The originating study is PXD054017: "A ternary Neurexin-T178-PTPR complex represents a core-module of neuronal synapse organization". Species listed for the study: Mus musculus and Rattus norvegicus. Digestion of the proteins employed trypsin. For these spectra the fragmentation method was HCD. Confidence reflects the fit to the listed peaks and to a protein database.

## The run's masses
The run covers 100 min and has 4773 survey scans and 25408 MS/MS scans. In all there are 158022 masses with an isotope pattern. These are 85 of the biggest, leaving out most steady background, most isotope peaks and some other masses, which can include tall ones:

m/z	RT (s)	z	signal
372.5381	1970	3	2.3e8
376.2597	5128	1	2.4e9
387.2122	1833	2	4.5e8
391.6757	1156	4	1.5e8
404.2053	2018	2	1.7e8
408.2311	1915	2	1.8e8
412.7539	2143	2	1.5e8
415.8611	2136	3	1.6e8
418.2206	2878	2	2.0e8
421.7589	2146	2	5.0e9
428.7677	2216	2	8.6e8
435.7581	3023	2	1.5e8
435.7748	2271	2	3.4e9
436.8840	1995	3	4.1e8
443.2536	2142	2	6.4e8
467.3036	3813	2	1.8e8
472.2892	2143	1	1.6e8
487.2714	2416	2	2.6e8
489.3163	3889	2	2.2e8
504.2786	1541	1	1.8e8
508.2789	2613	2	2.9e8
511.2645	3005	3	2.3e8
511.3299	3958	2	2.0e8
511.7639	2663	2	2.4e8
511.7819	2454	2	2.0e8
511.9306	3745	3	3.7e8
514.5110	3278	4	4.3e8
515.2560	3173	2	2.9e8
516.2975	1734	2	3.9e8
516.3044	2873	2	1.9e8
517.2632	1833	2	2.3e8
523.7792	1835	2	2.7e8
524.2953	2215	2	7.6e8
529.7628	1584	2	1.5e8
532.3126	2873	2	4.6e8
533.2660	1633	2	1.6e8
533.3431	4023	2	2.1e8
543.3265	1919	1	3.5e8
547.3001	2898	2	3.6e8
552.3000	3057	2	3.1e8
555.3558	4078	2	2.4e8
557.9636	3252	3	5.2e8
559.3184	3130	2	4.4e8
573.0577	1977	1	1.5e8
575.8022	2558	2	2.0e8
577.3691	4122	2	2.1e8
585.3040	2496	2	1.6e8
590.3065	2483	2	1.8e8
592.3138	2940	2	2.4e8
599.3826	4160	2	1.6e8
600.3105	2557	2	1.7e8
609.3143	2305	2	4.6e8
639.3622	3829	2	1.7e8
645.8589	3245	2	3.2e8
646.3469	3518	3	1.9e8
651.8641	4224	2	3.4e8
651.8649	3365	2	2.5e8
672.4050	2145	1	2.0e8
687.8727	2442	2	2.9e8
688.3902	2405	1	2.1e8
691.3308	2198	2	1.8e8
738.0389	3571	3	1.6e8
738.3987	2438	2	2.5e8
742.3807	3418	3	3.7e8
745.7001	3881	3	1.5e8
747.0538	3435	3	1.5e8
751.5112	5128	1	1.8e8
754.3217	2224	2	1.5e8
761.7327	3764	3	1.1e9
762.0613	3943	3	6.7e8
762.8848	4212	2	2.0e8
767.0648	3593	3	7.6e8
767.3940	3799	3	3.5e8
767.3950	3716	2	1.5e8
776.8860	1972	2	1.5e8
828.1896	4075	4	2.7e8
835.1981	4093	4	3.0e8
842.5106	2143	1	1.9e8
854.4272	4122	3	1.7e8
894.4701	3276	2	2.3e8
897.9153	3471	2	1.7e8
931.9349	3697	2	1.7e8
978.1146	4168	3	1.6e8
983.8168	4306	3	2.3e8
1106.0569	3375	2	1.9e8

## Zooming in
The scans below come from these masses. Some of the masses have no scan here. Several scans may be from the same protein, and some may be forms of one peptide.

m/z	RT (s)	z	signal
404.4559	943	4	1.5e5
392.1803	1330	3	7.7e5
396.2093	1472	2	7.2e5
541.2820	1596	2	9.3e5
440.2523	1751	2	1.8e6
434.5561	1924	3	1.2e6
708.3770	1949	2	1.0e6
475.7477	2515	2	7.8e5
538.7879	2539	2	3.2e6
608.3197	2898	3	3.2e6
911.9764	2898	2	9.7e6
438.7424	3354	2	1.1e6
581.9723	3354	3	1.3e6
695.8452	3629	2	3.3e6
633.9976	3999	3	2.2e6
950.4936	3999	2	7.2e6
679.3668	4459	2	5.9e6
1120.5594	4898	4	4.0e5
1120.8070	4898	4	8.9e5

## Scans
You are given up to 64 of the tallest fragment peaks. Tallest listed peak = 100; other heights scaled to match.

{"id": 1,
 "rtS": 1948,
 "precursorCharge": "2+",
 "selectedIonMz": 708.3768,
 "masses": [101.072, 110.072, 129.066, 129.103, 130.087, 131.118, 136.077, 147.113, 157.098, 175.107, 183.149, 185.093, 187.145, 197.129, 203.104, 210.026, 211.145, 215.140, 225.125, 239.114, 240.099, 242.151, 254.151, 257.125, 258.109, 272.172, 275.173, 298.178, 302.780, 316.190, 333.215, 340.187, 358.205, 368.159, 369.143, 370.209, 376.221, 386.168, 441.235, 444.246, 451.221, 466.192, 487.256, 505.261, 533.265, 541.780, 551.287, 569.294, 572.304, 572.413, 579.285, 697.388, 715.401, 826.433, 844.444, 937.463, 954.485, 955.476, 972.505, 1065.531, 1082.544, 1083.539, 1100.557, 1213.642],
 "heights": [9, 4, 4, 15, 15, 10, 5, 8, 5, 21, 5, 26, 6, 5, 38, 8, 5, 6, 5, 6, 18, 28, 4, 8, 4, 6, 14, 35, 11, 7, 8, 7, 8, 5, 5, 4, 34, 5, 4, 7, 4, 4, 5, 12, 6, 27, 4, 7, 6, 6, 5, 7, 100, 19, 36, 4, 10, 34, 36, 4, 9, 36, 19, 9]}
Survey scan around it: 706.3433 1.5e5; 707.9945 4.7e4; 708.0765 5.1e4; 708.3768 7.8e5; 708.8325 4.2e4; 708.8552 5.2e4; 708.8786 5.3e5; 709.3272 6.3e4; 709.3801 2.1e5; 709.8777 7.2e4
Marked peaks: immonium Q = 101.072; internal GA = 129.066; y1-H2O = 129.103; y1-NH3 = 130.087; y1 = 147.113; a2 = 175.107; internal PL-CO = 183.149; b2-H2O = 185.093; internal TI-CO = 187.145; internal TI-H2O = 197.129; b2 = 203.104; internal PL = 211.145; internal TI = 215.140; internal QE-H2O = 240.099; internal IQ = 242.151; internal QQ = 257.125; internal QE = 258.109; y3 = 275.173; b3-H2O = 298.178; b3 = 316.190; internal EPL = 340.187; y7(2+) = 358.205; internal QQE-H2O = 368.159; internal IQQ = 370.209; y4 = 376.221; internal QQE = 386.168; internal PLET = 441.235; b4 = 444.246; y5-H2O = 487.256; y5 = 505.261; y10-H2O(2+) = 541.780; internal PLETGA = 569.294; b5 = 572.304; y7-H2O = 697.388; y7 = 715.401; y8-H2O = 826.433; y8 = 844.444; y9-H2O = 954.485; y9-NH3 = 955.476; y9 = 972.505; y10-H2O = 1082.544; y10-NH3 = 1083.539; y10 = 1100.557; y11 = 1213.642
Suggested sequence: TTIQQEPLETGAK
Chance of being right: 99%

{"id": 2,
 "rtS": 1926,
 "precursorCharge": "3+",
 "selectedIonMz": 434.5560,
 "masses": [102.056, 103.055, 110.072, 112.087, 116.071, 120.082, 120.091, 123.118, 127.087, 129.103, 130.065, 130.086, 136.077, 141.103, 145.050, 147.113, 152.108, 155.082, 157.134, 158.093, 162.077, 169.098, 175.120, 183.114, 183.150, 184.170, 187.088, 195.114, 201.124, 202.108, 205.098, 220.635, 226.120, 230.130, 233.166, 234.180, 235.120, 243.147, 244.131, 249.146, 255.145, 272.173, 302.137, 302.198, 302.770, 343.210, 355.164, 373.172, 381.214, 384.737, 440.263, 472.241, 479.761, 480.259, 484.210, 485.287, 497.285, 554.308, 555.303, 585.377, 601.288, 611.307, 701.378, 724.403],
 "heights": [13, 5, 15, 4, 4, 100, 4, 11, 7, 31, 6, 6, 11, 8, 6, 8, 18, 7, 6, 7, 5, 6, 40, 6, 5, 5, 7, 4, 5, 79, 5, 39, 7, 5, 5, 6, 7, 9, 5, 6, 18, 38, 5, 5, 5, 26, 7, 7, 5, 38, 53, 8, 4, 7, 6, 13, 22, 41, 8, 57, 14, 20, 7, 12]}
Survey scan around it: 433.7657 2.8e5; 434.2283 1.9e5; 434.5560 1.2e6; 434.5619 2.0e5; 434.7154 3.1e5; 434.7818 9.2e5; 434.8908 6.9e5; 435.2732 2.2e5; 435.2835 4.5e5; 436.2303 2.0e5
Marked peaks: immonium E = 102.056; immonium R-NH3 = 112.087; immonium F = 120.082; internal GP-CO = 127.087; internal PA-CO = 141.103; internal GP = 155.082; y1-NH3 = 158.093; internal PA = 169.098; y1 = 175.120; b3(2+) = 187.088; internal FG = 205.098; y4(2+) = 220.635; b2-H2O = 226.120; b2 = 244.131; y5(2+) = 249.146; y2-NH3 = 255.145; y2 = 272.173; y3 = 343.210; b3-H2O = 355.164; b3 = 373.172; y4 = 440.263; b4 = 472.241; y5-NH3 = 480.259; y5 = 497.285; y6 = 554.308; b5 = 601.288; y7 = 701.378
Suggested sequence: DKEVEFGGPAPR
Chance of being right: 99%

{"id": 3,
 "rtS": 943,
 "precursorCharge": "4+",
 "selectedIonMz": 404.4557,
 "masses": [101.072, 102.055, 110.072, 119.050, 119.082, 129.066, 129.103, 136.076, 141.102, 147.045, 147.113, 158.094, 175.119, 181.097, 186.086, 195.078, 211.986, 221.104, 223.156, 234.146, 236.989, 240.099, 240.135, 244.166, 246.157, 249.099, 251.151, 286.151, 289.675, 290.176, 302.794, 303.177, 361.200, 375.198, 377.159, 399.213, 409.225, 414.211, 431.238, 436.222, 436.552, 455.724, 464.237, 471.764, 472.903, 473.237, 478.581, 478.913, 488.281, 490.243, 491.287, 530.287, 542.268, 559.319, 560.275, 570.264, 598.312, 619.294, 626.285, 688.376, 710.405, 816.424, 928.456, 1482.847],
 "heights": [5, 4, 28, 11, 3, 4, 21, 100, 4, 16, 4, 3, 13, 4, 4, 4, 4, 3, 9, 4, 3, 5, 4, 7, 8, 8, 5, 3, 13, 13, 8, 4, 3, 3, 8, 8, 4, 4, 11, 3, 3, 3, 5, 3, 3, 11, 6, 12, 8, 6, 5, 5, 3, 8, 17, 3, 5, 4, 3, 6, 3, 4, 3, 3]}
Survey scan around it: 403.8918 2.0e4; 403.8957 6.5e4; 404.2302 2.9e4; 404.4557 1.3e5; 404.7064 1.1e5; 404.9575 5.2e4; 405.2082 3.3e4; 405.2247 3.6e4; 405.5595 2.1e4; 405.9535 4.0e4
Marked peaks: immonium Q = 101.072; immonium E = 102.055; immonium H = 110.072; immonium Y = 136.076; y1-NH3 = 158.094; y1 = 175.119; internal HL-CO = 223.156; internal HL = 251.151; y2-NH3 = 286.151; y2 = 303.177; y9(3+) = 399.213; y3-NH3 = 414.211; y3 = 431.238; y7-H2O(2+) = 464.237; y7(2+) = 473.237; y4-H2O = 542.268; y4 = 560.275; y9(2+) = 598.312; y5 = 688.376; y6 = 816.424; y7-NH3 = 928.456
Suggested sequence: YQQHLEQKEQQR
Chance of being right: 99%

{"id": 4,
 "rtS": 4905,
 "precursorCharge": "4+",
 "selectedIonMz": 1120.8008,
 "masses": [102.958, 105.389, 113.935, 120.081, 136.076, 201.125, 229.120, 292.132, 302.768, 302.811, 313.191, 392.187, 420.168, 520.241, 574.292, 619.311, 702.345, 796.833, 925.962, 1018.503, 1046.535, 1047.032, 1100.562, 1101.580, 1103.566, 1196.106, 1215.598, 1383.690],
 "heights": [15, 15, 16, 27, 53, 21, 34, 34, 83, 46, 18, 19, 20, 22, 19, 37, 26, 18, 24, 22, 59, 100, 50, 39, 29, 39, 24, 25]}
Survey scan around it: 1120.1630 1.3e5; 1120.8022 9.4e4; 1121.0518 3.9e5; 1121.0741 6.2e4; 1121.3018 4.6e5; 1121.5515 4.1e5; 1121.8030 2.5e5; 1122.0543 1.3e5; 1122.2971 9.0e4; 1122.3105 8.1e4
Marked peaks: immonium F = 120.081; immonium Y = 136.076; a2 = 201.125; b2 = 229.120; internal YQ = 292.132; internal IAQ = 313.191; b3 = 392.187; b4 = 520.241; b5 = 619.311; y6 = 702.345; y17(2+) = 925.962; y20(2+) = 1046.535; y20(2+)+i = 1047.032; y10 = 1100.562; y23(2+) = 1196.106; y11 = 1215.598
Suggested sequence: DLYQVSNTELYEIFTC[Carbamidomethyl]LGELGAIAQVHAEN[Deamidated]GDIIAQEQAR
Chance of being right: 85%

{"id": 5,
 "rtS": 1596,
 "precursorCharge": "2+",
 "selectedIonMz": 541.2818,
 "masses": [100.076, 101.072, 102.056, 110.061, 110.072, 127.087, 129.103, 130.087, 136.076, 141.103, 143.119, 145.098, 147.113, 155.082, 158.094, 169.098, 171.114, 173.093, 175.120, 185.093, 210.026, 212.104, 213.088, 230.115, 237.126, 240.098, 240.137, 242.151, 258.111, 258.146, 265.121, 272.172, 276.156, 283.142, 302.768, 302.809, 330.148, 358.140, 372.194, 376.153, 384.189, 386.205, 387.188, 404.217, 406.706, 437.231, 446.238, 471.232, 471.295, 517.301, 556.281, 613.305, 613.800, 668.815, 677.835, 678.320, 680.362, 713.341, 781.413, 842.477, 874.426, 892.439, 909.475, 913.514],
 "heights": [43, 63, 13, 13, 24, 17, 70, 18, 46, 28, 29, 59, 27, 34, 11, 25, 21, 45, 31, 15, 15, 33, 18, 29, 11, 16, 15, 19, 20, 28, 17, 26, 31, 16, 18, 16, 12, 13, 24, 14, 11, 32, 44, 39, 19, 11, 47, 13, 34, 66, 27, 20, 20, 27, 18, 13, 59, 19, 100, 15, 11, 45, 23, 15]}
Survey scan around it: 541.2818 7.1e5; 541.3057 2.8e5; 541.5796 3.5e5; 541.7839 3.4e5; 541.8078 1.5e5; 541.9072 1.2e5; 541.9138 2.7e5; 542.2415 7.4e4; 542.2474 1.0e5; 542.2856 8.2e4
Marked peaks: immonium Q = 101.072; immonium E = 102.056; y1-H2O = 129.103; y1-NH3 = 130.087; immonium Y = 136.076; a2 = 145.098; y1 = 147.113; b2-H2O = 155.082; b2 = 173.093; internal TQ-H2O = 212.104; internal TQ = 230.115; internal TY-CO = 237.126; internal QE-H2O = 240.098; internal LQ = 242.151; internal QE = 258.111; y2-H2O = 258.146; internal TY = 265.121; y2 = 276.156; b3-H2O = 283.142; b4-H2O = 384.189; y3-H2O = 386.205; y3-NH3 = 387.188; y3 = 404.217; y7-H2O(2+) = 446.238; y4 = 517.301; y5 = 680.362; y6 = 781.413; y7-NH3 = 892.439; y7 = 909.475
Suggested sequence: ATQTYLQEK
Chance of being right: 99%

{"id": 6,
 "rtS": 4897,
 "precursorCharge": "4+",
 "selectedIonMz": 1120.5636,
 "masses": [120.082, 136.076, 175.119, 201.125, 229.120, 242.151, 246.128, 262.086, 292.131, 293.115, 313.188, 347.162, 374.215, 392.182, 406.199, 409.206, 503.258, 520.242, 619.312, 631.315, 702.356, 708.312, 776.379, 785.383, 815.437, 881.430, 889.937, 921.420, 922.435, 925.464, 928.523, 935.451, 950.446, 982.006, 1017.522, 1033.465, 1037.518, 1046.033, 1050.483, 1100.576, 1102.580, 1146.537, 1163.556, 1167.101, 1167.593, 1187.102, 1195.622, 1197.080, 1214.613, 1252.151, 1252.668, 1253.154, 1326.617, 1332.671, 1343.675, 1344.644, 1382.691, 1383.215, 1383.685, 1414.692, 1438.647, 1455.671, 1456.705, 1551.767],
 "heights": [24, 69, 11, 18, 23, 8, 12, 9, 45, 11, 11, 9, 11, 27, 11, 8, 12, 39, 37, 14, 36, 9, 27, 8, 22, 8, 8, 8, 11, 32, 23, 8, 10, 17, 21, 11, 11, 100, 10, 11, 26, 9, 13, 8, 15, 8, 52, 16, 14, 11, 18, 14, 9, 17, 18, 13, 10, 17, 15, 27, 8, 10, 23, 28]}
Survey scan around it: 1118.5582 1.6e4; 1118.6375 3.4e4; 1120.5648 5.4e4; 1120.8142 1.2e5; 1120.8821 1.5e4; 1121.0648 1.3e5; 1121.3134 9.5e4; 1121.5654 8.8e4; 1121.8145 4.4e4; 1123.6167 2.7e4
Against scan 4, the neutral mass is about 0.95 Da lighter. Shared peaks include scan 4's b2, b3, b4, b5, y6 and y10. Moved by the same mass, divided by the ion's charge: that scan's y23(2+) to 1195.622.
Marked peaks: immonium F = 120.082; immonium Y = 136.076; y1 = 175.119; a2 = 201.125; b2 = 229.120; internal LGA = 242.151; internal TC[Carbamidomethyl] = 262.086; internal YQ = 292.131; internal YE = 293.115; internal IAQ = 313.188; y3 = 374.215; b3 = 392.182; internal ELY = 406.199; y4 = 503.258; b4 = 520.242; b5 = 619.312; y5 = 631.315; y6 = 702.356; y14(2+) = 776.379; y7 = 815.437; y16-NH3(2+) = 881.430; y16(2+) = 889.937; b8 = 921.420; y17(2+) = 925.464; y8 = 928.523; y18(2+) = 982.006; y19(2+) = 1017.522; y20-NH3(2+) = 1037.518; y20(2+) = 1046.033; b9 = 1050.483; y10 = 1100.576; y21(2+) = 1102.580; b10-NH3 = 1146.537; b10 = 1163.556; y22(2+) = 1167.101; y22(2+)+i = 1167.593; y23-NH3(2+) = 1187.102; y23(2+) = 1195.622; y11 = 1214.613; y24(2+) = 1252.151; b11 = 1326.617; y12 = 1343.675; y26(2+) = 1382.691; y13 = 1414.692; b12-NH3 = 1438.647; b12 = 1455.671; y14 = 1551.767
Suggested sequence: DLYQVSNTELYEIFTC[Carbamidomethyl]LGELGAIAQVHAENGDIIAQEQAR
Chance of being right: 90%

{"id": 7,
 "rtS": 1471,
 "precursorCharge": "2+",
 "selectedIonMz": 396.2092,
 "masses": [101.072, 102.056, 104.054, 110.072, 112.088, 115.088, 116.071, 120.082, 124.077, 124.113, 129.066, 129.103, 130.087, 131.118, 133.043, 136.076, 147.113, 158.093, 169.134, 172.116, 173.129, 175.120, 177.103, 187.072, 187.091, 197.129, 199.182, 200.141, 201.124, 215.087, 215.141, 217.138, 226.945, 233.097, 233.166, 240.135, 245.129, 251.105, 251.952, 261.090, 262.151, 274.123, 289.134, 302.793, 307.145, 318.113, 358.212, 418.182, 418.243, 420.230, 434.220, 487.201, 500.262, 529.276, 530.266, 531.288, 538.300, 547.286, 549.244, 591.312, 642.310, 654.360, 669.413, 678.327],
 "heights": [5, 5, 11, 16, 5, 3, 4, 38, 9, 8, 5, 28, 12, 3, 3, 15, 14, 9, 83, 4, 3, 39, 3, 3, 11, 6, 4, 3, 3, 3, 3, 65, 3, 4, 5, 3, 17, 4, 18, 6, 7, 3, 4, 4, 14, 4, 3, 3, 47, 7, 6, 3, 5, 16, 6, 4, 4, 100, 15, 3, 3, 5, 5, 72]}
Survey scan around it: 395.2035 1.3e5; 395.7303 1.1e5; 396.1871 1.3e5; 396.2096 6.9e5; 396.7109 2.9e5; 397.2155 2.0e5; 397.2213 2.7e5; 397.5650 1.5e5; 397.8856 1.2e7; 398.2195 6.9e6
Marked peaks: immonium E = 102.056; immonium M = 104.054; immonium R-NH3 = 112.088; y1-NH3 = 158.093; y1 = 175.120; internal EG = 187.072; a2 = 217.138; internal ME-CO = 233.097; internal ME = 261.090; y2 = 262.151; internal MEG = 318.113; y4 = 418.243; y5-H2O = 529.276; b5 = 530.266; y5 = 547.286; y6 = 678.327
Suggested sequence: IMEGVSR
Chance of being right: 99%

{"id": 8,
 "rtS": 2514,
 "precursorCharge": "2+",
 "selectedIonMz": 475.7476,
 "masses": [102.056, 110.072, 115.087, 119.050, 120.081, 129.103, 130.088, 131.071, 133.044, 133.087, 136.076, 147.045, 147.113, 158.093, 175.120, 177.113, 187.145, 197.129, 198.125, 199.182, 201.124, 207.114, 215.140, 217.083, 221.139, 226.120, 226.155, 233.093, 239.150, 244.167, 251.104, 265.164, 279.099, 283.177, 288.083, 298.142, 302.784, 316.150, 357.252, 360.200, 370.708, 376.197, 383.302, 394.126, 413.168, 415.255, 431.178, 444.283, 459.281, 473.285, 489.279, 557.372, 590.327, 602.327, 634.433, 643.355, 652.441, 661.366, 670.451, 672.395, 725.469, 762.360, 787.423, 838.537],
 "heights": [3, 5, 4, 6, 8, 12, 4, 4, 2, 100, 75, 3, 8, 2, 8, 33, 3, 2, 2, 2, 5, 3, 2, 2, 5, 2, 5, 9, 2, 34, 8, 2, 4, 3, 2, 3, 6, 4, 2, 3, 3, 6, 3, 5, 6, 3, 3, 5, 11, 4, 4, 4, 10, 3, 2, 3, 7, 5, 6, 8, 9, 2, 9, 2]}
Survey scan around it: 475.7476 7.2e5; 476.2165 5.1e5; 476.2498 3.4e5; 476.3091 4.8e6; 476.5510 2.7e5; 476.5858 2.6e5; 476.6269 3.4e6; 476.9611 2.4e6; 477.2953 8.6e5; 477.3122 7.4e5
Marked peaks: y1-H2O = 129.103; y1-NH3 = 130.088; immonium Y = 136.076; y1 = 147.113; y2-H2O = 226.155; y2 = 244.167; a2 = 251.104; b2 = 279.099; internal DIS-H2O = 298.142; internal DIS = 316.150; y3 = 357.252; b3 = 394.126; internal DDIS = 431.178; y4 = 444.283; y5 = 557.372; y6 = 672.395; y7 = 787.423
Suggested sequence: YDDISLPK
Chance of being right: 99%

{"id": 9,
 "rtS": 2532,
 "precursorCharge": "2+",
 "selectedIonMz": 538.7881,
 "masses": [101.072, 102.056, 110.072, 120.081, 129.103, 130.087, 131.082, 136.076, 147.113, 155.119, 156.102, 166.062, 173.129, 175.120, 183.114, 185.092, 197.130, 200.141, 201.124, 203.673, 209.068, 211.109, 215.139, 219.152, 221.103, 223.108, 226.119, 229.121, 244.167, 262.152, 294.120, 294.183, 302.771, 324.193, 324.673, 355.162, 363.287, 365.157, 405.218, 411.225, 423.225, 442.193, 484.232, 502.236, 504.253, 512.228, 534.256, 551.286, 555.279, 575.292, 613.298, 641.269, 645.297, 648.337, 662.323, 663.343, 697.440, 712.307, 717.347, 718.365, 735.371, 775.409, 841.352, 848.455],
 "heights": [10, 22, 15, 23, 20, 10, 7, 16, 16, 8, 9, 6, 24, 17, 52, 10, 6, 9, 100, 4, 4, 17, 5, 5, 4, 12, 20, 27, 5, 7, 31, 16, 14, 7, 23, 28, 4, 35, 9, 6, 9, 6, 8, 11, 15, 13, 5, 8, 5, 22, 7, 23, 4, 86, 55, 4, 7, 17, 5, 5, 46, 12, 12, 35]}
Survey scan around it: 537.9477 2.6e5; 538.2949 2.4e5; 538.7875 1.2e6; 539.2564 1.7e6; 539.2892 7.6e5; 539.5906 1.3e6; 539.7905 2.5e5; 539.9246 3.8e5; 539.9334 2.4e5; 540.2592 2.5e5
Marked peaks: immonium Q = 101.072; a1 = 102.056; immonium F = 120.081; y1-H2O = 129.103; y1-NH3 = 130.087; y1 = 147.113; internal SP = 185.092; a2 = 201.124; b2-H2O = 211.109; internal PQ = 226.119; b2 = 229.121; y2 = 294.183; b3-H2O = 324.193; y5(2+) = 324.673; internal PQE = 355.162; y3-H2O = 405.218; b4-H2O = 411.225; y3 = 423.225; internal SPQE = 442.193; internal PQEF = 502.236; y4-NH3 = 534.256; y4 = 551.286; y5 = 648.337; y6 = 735.371; y7 = 848.455
Suggested sequence: EVLSPQEFK
Chance of being right: 99%

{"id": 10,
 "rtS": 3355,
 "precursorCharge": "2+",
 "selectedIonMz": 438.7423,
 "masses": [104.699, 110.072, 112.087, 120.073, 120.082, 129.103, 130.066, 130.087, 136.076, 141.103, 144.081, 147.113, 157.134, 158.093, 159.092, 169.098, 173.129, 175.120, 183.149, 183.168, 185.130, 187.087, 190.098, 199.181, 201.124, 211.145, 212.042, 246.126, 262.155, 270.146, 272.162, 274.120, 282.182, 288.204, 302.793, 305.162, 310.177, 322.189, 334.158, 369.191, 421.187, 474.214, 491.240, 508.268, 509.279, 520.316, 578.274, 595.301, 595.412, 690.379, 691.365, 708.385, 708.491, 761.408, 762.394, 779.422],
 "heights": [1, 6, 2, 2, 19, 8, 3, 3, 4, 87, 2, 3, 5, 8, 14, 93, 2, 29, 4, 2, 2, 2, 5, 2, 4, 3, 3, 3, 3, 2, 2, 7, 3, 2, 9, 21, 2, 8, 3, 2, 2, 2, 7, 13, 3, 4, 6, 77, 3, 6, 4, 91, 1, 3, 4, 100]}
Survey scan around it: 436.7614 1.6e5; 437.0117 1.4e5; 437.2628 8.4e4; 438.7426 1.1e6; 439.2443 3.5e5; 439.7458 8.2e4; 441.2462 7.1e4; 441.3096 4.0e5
Marked peaks: immonium R-NH3 = 112.087; immonium F = 120.082; a2 = 141.103; internal AI-CO = 157.134; y1-NH3 = 158.093; immonium W = 159.092; b2 = 169.098; internal IS-CO = 173.129; y1 = 175.120; internal AI = 185.130; internal IS = 201.124; internal SW-CO = 246.126; internal AIS = 272.162; internal SW = 274.120; b3 = 282.182; y2-NH3 = 305.162; y2 = 322.189; internal WF = 334.158; internal SWF = 421.187; y3-NH3 = 491.240; y3 = 508.268; y4-NH3 = 578.274; y4 = 595.301; y5-H2O = 690.379; y5-NH3 = 691.365; y5 = 708.385; y6-H2O = 761.408; y6-NH3 = 762.394; y6 = 779.422
Suggested sequence: PAISWFR
Chance of being right: 99%

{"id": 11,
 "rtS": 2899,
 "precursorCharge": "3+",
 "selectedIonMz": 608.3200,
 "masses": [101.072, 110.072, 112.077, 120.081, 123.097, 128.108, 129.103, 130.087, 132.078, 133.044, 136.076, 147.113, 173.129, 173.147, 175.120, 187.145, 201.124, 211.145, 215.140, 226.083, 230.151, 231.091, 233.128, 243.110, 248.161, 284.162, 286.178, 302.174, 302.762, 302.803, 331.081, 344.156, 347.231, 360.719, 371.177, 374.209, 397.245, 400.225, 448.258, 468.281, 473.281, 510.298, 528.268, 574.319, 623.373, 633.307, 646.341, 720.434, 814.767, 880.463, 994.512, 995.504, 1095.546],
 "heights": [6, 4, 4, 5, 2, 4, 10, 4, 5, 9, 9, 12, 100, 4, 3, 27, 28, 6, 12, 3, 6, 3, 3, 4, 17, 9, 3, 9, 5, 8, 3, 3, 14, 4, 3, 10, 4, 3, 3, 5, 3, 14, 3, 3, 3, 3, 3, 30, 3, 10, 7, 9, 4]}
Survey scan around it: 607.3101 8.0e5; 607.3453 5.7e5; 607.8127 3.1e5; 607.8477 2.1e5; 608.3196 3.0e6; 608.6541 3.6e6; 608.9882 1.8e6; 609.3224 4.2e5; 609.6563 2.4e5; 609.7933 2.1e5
Marked peaks: immonium Q = 101.072; y1-H2O = 129.103; y1-NH3 = 130.087; immonium C(cam) = 133.044; immonium Y = 136.076; y1 = 147.113; a2 = 173.129; internal IT-CO = 187.145; b2 = 201.124; internal PL = 211.145; internal IT = 215.140; y2-H2O = 230.151; internal NQ = 243.110; y2 = 248.161; b3-H2O = 284.162; internal TIA = 286.178; b3 = 302.174; internal NQT = 344.156; y3 = 347.231; y6(2+) = 360.719; internal C[Carbamidomethyl]PL = 371.177; internal PLY = 374.209; b4-H2O = 397.245; b5-H2O = 468.281; internal PLYV = 473.281; y4 = 510.298; y5 = 623.373; y6 = 720.434; y7 = 880.463; y8 = 994.512; y9 = 1095.546
Suggested sequence: SITIANQTNC[Carbamidomethyl]PLYVTK
Chance of being right: 99%

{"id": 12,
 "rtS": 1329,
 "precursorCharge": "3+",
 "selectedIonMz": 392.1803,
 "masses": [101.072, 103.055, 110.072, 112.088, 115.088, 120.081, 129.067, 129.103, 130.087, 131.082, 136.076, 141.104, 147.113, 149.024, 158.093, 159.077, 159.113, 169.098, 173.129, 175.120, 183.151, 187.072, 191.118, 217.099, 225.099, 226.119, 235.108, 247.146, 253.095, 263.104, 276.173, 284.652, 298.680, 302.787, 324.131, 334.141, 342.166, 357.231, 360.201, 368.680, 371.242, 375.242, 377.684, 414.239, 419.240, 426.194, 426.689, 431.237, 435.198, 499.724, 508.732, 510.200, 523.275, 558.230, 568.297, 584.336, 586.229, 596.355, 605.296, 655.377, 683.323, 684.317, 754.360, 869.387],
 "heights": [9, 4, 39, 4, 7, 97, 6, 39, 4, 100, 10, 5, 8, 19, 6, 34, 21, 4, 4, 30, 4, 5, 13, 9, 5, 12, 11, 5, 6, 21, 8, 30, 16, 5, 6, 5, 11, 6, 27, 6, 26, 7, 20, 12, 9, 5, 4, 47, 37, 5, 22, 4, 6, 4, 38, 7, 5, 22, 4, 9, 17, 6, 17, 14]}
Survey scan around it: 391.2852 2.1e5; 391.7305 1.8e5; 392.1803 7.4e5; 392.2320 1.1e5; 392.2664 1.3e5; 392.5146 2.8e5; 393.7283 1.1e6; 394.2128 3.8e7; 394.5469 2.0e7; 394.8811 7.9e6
Marked peaks: immonium Q = 101.072; immonium H = 110.072; immonium R-NH3 = 112.088; immonium F = 120.081; internal AG = 129.067; a2 = 131.082; y1-NH3 = 158.093; b2 = 159.077; y1 = 175.120; internal DA = 187.072; internal DH-CO = 225.099; internal FD-CO = 235.108; internal DH = 253.095; internal FD = 263.104; y5(2+) = 284.652; internal ADH = 324.131; internal AFD = 334.141; y6(2+) = 342.166; y3 = 360.201; y7-H2O(2+) = 368.680; y7(2+) = 377.684; y8-H2O(2+) = 426.194; y8-NH3(2+) = 426.689; y4 = 431.237; y8(2+) = 435.198; y9-H2O(2+) = 499.724; y9(2+) = 508.732; y5 = 568.297; y6 = 683.323; y7 = 754.360; y8 = 869.387
Suggested sequence: SAFDADHAGQR
Chance of being right: 99%

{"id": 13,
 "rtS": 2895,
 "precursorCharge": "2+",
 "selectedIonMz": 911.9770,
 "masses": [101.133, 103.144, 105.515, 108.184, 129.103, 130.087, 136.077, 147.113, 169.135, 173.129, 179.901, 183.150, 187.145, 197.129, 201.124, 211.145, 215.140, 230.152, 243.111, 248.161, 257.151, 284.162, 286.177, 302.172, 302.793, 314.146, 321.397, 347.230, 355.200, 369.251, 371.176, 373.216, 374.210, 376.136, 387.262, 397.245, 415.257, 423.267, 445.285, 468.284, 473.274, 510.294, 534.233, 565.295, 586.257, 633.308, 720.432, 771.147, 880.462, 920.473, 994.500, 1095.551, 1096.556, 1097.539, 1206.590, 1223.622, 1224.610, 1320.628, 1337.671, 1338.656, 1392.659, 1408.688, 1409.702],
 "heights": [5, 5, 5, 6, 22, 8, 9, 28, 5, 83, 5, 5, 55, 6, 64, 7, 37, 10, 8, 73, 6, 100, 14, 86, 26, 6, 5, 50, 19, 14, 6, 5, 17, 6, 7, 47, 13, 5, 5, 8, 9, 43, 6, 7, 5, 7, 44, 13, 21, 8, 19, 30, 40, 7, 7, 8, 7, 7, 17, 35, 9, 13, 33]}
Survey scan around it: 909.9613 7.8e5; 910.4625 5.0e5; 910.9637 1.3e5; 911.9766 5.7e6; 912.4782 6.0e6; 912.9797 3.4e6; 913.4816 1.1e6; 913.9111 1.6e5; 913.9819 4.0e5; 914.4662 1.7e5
The same neutral mass as scan 11, at another charge and at about the same time. Recurring here: that scan's y1, y2, y3, y4, y6, y7, y8 and y9.
Marked peaks: y1-H2O = 129.103; y1-NH3 = 130.087; immonium Y = 136.077; y1 = 147.113; a2 = 173.129; internal PL-CO = 183.150; internal IT-CO = 187.145; internal IT-H2O = 197.129; b2 = 201.124; internal PL = 211.145; internal IT = 215.140; y2-H2O = 230.152; internal NQ = 243.111; y2 = 248.161; b3-H2O = 284.162; internal TIA = 286.177; b3 = 302.172; internal ANQ = 314.146; y3 = 347.230; internal C[Carbamidomethyl]PL = 371.176; internal PLY = 374.210; a4 = 387.262; b4-H2O = 397.245; b4 = 415.257; b5-H2O = 468.284; internal PLYV = 473.274; y4 = 510.294; y6 = 720.432; y7 = 880.462; y8 = 994.500; y9 = 1095.551; y9+i = 1096.556; y10-NH3 = 1206.590; y10 = 1223.622; y11-NH3 = 1320.628; y12 = 1408.688
Suggested sequence: SITIANQTNC[Carbamidomethyl]PLYVTK
Chance of being right: 99%

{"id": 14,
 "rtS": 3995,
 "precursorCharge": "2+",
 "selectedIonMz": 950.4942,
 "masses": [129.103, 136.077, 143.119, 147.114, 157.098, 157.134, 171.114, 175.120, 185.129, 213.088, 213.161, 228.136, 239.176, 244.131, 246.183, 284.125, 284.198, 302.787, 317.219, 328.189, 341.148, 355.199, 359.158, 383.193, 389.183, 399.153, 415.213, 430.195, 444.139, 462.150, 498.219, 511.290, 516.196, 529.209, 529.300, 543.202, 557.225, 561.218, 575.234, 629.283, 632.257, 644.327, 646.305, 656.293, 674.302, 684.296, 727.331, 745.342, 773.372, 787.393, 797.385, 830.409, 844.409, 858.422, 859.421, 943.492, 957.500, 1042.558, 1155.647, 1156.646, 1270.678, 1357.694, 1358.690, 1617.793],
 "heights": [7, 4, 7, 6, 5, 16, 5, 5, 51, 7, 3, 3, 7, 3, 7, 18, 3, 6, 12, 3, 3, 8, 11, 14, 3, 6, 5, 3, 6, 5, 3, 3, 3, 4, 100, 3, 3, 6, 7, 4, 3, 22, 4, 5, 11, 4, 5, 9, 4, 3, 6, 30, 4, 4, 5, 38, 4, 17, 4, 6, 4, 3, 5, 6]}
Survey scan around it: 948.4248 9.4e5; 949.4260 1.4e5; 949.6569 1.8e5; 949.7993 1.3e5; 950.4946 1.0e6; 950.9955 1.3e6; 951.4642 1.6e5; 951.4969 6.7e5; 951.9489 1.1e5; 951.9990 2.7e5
Marked peaks: y1-H2O = 129.103; internal AV-CO = 143.119; y1 = 147.114; internal VG = 157.098; a2 = 157.134; internal AV = 171.114; b2 = 185.129; internal DP = 213.088; internal LV = 213.161; internal AVG = 228.136; internal VGS = 244.131; y2 = 246.183; internal PDA = 284.125; b3 = 284.198; y3 = 317.219; internal DLV = 328.189; internal VGSD = 359.158; internal PDAV = 383.193; internal DPDA = 399.153; y5-H2O = 511.290; y5 = 529.300; y6 = 644.327; b8-H2O = 727.331; b8 = 745.342; y7 = 830.409; b9 = 858.422; y8 = 943.492; b10 = 957.500; y9 = 1042.558; y10 = 1155.647; y11 = 1270.678; y12 = 1357.694; y12+i = 1358.690
Suggested sequence: IAVGSDSDLVIWDPDAVK
Chance of being right: 99%

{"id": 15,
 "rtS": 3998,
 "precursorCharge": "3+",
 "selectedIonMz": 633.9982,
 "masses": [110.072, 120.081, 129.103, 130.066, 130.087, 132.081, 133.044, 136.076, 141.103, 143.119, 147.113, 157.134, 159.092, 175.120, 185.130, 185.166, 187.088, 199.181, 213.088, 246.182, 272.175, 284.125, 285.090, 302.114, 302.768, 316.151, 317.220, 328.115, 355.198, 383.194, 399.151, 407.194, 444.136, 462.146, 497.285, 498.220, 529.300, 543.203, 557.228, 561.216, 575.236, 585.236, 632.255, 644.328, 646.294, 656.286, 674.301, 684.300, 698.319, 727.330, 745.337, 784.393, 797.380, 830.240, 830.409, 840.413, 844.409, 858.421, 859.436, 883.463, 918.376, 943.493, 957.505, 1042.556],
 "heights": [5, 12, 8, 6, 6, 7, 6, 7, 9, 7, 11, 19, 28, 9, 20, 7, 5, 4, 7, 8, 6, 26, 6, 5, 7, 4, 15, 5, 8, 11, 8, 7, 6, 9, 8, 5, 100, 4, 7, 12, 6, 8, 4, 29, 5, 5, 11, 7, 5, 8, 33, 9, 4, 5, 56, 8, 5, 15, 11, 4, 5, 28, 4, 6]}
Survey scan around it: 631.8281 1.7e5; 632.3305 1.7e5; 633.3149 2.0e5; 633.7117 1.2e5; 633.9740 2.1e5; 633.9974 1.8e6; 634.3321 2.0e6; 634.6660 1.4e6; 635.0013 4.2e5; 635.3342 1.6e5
The same neutral mass as scan 14, at another charge and at about the same time. The peaks in common include that scan's y1, y2, y3, y5, y6, y7, y8 and y9.
Marked peaks: y1-H2O = 129.103; y1-NH3 = 130.087; y1 = 147.113; a2 = 157.134; immonium W = 159.092; b2 = 185.130; internal DP = 213.088; y2 = 246.182; internal PDA = 284.125; internal WD = 302.114; internal SDL = 316.151; y3 = 317.220; internal DPD = 328.115; internal PDAV = 383.194; internal DPDA = 399.151; y7-NH3(2+) = 407.194; y5 = 529.300; y6 = 644.328; b8-H2O = 727.330; b8 = 745.337; y7 = 830.409; b9-H2O = 840.413; b9 = 858.421; y8 = 943.493; y9 = 1042.556
Suggested sequence: IAVGSDSDLVIWDPDAVK
Chance of being right: 99%

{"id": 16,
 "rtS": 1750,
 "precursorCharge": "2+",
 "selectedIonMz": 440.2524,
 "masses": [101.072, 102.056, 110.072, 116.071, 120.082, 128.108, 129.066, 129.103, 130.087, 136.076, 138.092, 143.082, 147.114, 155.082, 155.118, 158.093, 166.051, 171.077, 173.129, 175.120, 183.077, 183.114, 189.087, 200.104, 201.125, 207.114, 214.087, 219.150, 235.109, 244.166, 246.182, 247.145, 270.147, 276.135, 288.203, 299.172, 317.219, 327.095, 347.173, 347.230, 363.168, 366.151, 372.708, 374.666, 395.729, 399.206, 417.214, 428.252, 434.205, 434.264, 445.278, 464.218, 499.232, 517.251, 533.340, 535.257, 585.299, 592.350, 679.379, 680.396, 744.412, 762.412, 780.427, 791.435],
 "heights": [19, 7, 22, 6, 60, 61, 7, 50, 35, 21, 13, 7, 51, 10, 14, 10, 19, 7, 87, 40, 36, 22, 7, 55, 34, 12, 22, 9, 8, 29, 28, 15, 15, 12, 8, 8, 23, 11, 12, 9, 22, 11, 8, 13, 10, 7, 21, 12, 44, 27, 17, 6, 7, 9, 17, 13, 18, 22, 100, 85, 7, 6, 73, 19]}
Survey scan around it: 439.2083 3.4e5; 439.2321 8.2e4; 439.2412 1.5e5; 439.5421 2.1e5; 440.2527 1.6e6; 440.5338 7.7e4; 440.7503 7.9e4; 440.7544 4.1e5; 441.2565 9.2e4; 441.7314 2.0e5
Marked peaks: immonium Q = 101.072; immonium F = 120.082; y1-H2O = 129.103; y1-NH3 = 130.087; y1 = 147.114; internal TS-H2O = 171.077; a2 = 173.129; b2-H2O = 183.114; internal TS = 189.087; internal QA = 200.104; b2 = 201.125; internal SF-CO = 207.114; internal SF = 235.109; y2 = 246.182; b3-H2O = 270.147; internal FQ = 276.135; internal QAV = 299.172; y3 = 317.219; internal FQA = 347.173; internal SFQ = 363.168; b4-H2O = 417.214; y4-NH3 = 428.252; internal SFQA = 434.205; y4 = 445.278; internal TSFQ = 464.218; y5 = 592.350; y6 = 679.379; y7-H2O = 762.412; y7 = 780.427
Suggested sequence: VTSFQAVK
Chance of being right: 99%

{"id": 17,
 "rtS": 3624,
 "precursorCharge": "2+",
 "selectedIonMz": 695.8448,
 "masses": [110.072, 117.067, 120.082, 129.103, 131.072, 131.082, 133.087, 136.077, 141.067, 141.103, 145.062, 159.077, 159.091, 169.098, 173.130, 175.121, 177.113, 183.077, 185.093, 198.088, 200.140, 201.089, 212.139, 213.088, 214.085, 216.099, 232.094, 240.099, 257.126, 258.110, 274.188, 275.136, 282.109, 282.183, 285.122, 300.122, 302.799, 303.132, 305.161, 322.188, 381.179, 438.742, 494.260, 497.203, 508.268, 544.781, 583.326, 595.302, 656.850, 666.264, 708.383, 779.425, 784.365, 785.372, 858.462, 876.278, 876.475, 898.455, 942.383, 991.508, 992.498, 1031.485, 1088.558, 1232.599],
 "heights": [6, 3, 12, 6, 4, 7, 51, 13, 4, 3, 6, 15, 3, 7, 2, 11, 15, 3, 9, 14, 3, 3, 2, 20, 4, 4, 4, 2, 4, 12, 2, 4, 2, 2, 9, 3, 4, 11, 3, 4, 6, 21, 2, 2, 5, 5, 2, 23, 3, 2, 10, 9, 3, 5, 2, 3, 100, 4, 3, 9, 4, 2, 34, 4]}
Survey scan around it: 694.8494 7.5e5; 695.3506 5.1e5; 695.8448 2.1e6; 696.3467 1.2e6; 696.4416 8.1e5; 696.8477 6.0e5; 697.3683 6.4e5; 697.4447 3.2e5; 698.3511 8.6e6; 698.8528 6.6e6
Against scan 10, the neutral mass is about 514.20 Da heavier. Shared peaks include that scan's y1, y2, y3, y4, y5 and y6.
Marked peaks: internal SG-CO = 117.067; immonium F = 120.082; a2 = 131.082; b2-H2O = 141.067; internal PA-CO = 141.103; internal SG = 145.062; b2 = 159.077; immonium W = 159.091; internal PA = 169.098; y1 = 175.121; internal SP = 185.093; b3-H2O = 198.088; internal PD = 213.088; internal SGS-H2O = 214.085; b3 = 216.099; internal SGS = 232.094; a4 = 275.136; internal SPD-H2O = 282.109; internal PAI = 282.183; b4-H2O = 285.122; internal SPD = 300.122; b4 = 303.132; y2-NH3 = 305.161; y2 = 322.188; internal PDPA = 381.179; y7(2+) = 438.742; internal PDPAI = 494.260; b6-H2O = 497.203; y3 = 508.268; y9(2+) = 544.781; y4 = 595.302; y5 = 708.383; y6 = 779.425; y7-H2O = 858.462; y7 = 876.475; y8 = 991.508; y9 = 1088.558; y11 = 1232.599
Suggested sequence: ASGSPDPAISWFR
Chance of being right: 99%

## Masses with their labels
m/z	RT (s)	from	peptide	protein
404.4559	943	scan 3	YQQHLEQKEQQR	Wdr47
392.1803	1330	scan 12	SAFDADHAGQR	Ylpm1
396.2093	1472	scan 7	IMEGVSR	Tanc2
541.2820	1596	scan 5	ATQTYLQEK	Ylpm1
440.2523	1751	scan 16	VTSFQAVK	Ylpm1
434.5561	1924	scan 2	DKEVEFGGPAPR	Ylpm1
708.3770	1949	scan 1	TTIQQEPLETGAK	Ylpm1
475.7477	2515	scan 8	YDDISLPK	St7 (or a close relative)
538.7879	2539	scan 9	EVLSPQEFK	Ncam2
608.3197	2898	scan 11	SITIANQTNC[Carbamidomethyl]PLYVTK	Dpysl2
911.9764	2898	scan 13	SITIANQTNC[Carbamidomethyl]PLYVTK	Dpysl2
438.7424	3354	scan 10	PAISWFR	Ncam2
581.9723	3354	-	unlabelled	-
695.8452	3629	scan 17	ASGSPDPAISWFR	Ncam2
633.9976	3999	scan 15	IAVGSDSDLVIWDPDAVK	Dpysl3
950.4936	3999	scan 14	IAVGSDSDLVIWDPDAVK	Dpysl3
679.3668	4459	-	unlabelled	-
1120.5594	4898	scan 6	DLYQVSNTELYEIFTC[Carbamidomethyl]LGELGAIAQVHAENGDIIAQEQAR	Dpysl3
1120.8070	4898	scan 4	DLYQVSNTELYEIFTC[Carbamidomethyl]LGELGAIAQVHAEN[Deamidated]GDIIAQEQAR	Dpysl3

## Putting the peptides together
- Scans 1, 2, 5, 12 and 16: 5 peptides of YLP motif-containing protein 1 (Ylpm1, P0CB49, Rattus norvegicus). These scans cover residues 210-222, 449-465, 907-917 and 1086-1097 of its 1376 residues.
- Scans 4, 6, 14 and 15: 2 peptides of Dihydropyrimidinase-related protein 3 (Dpysl3, Q62952, Rattus norvegicus). These scans cover residues 172-211 and 401-418 of its 570 residues.
- Scans 9, 10 and 17: 3 peptides of Neural cell adhesion molecule 2 (Ncam2, A0ABK0LEM6, Rattus norvegicus). These scans cover residues 119-127 and 234-246 of its 837 residues.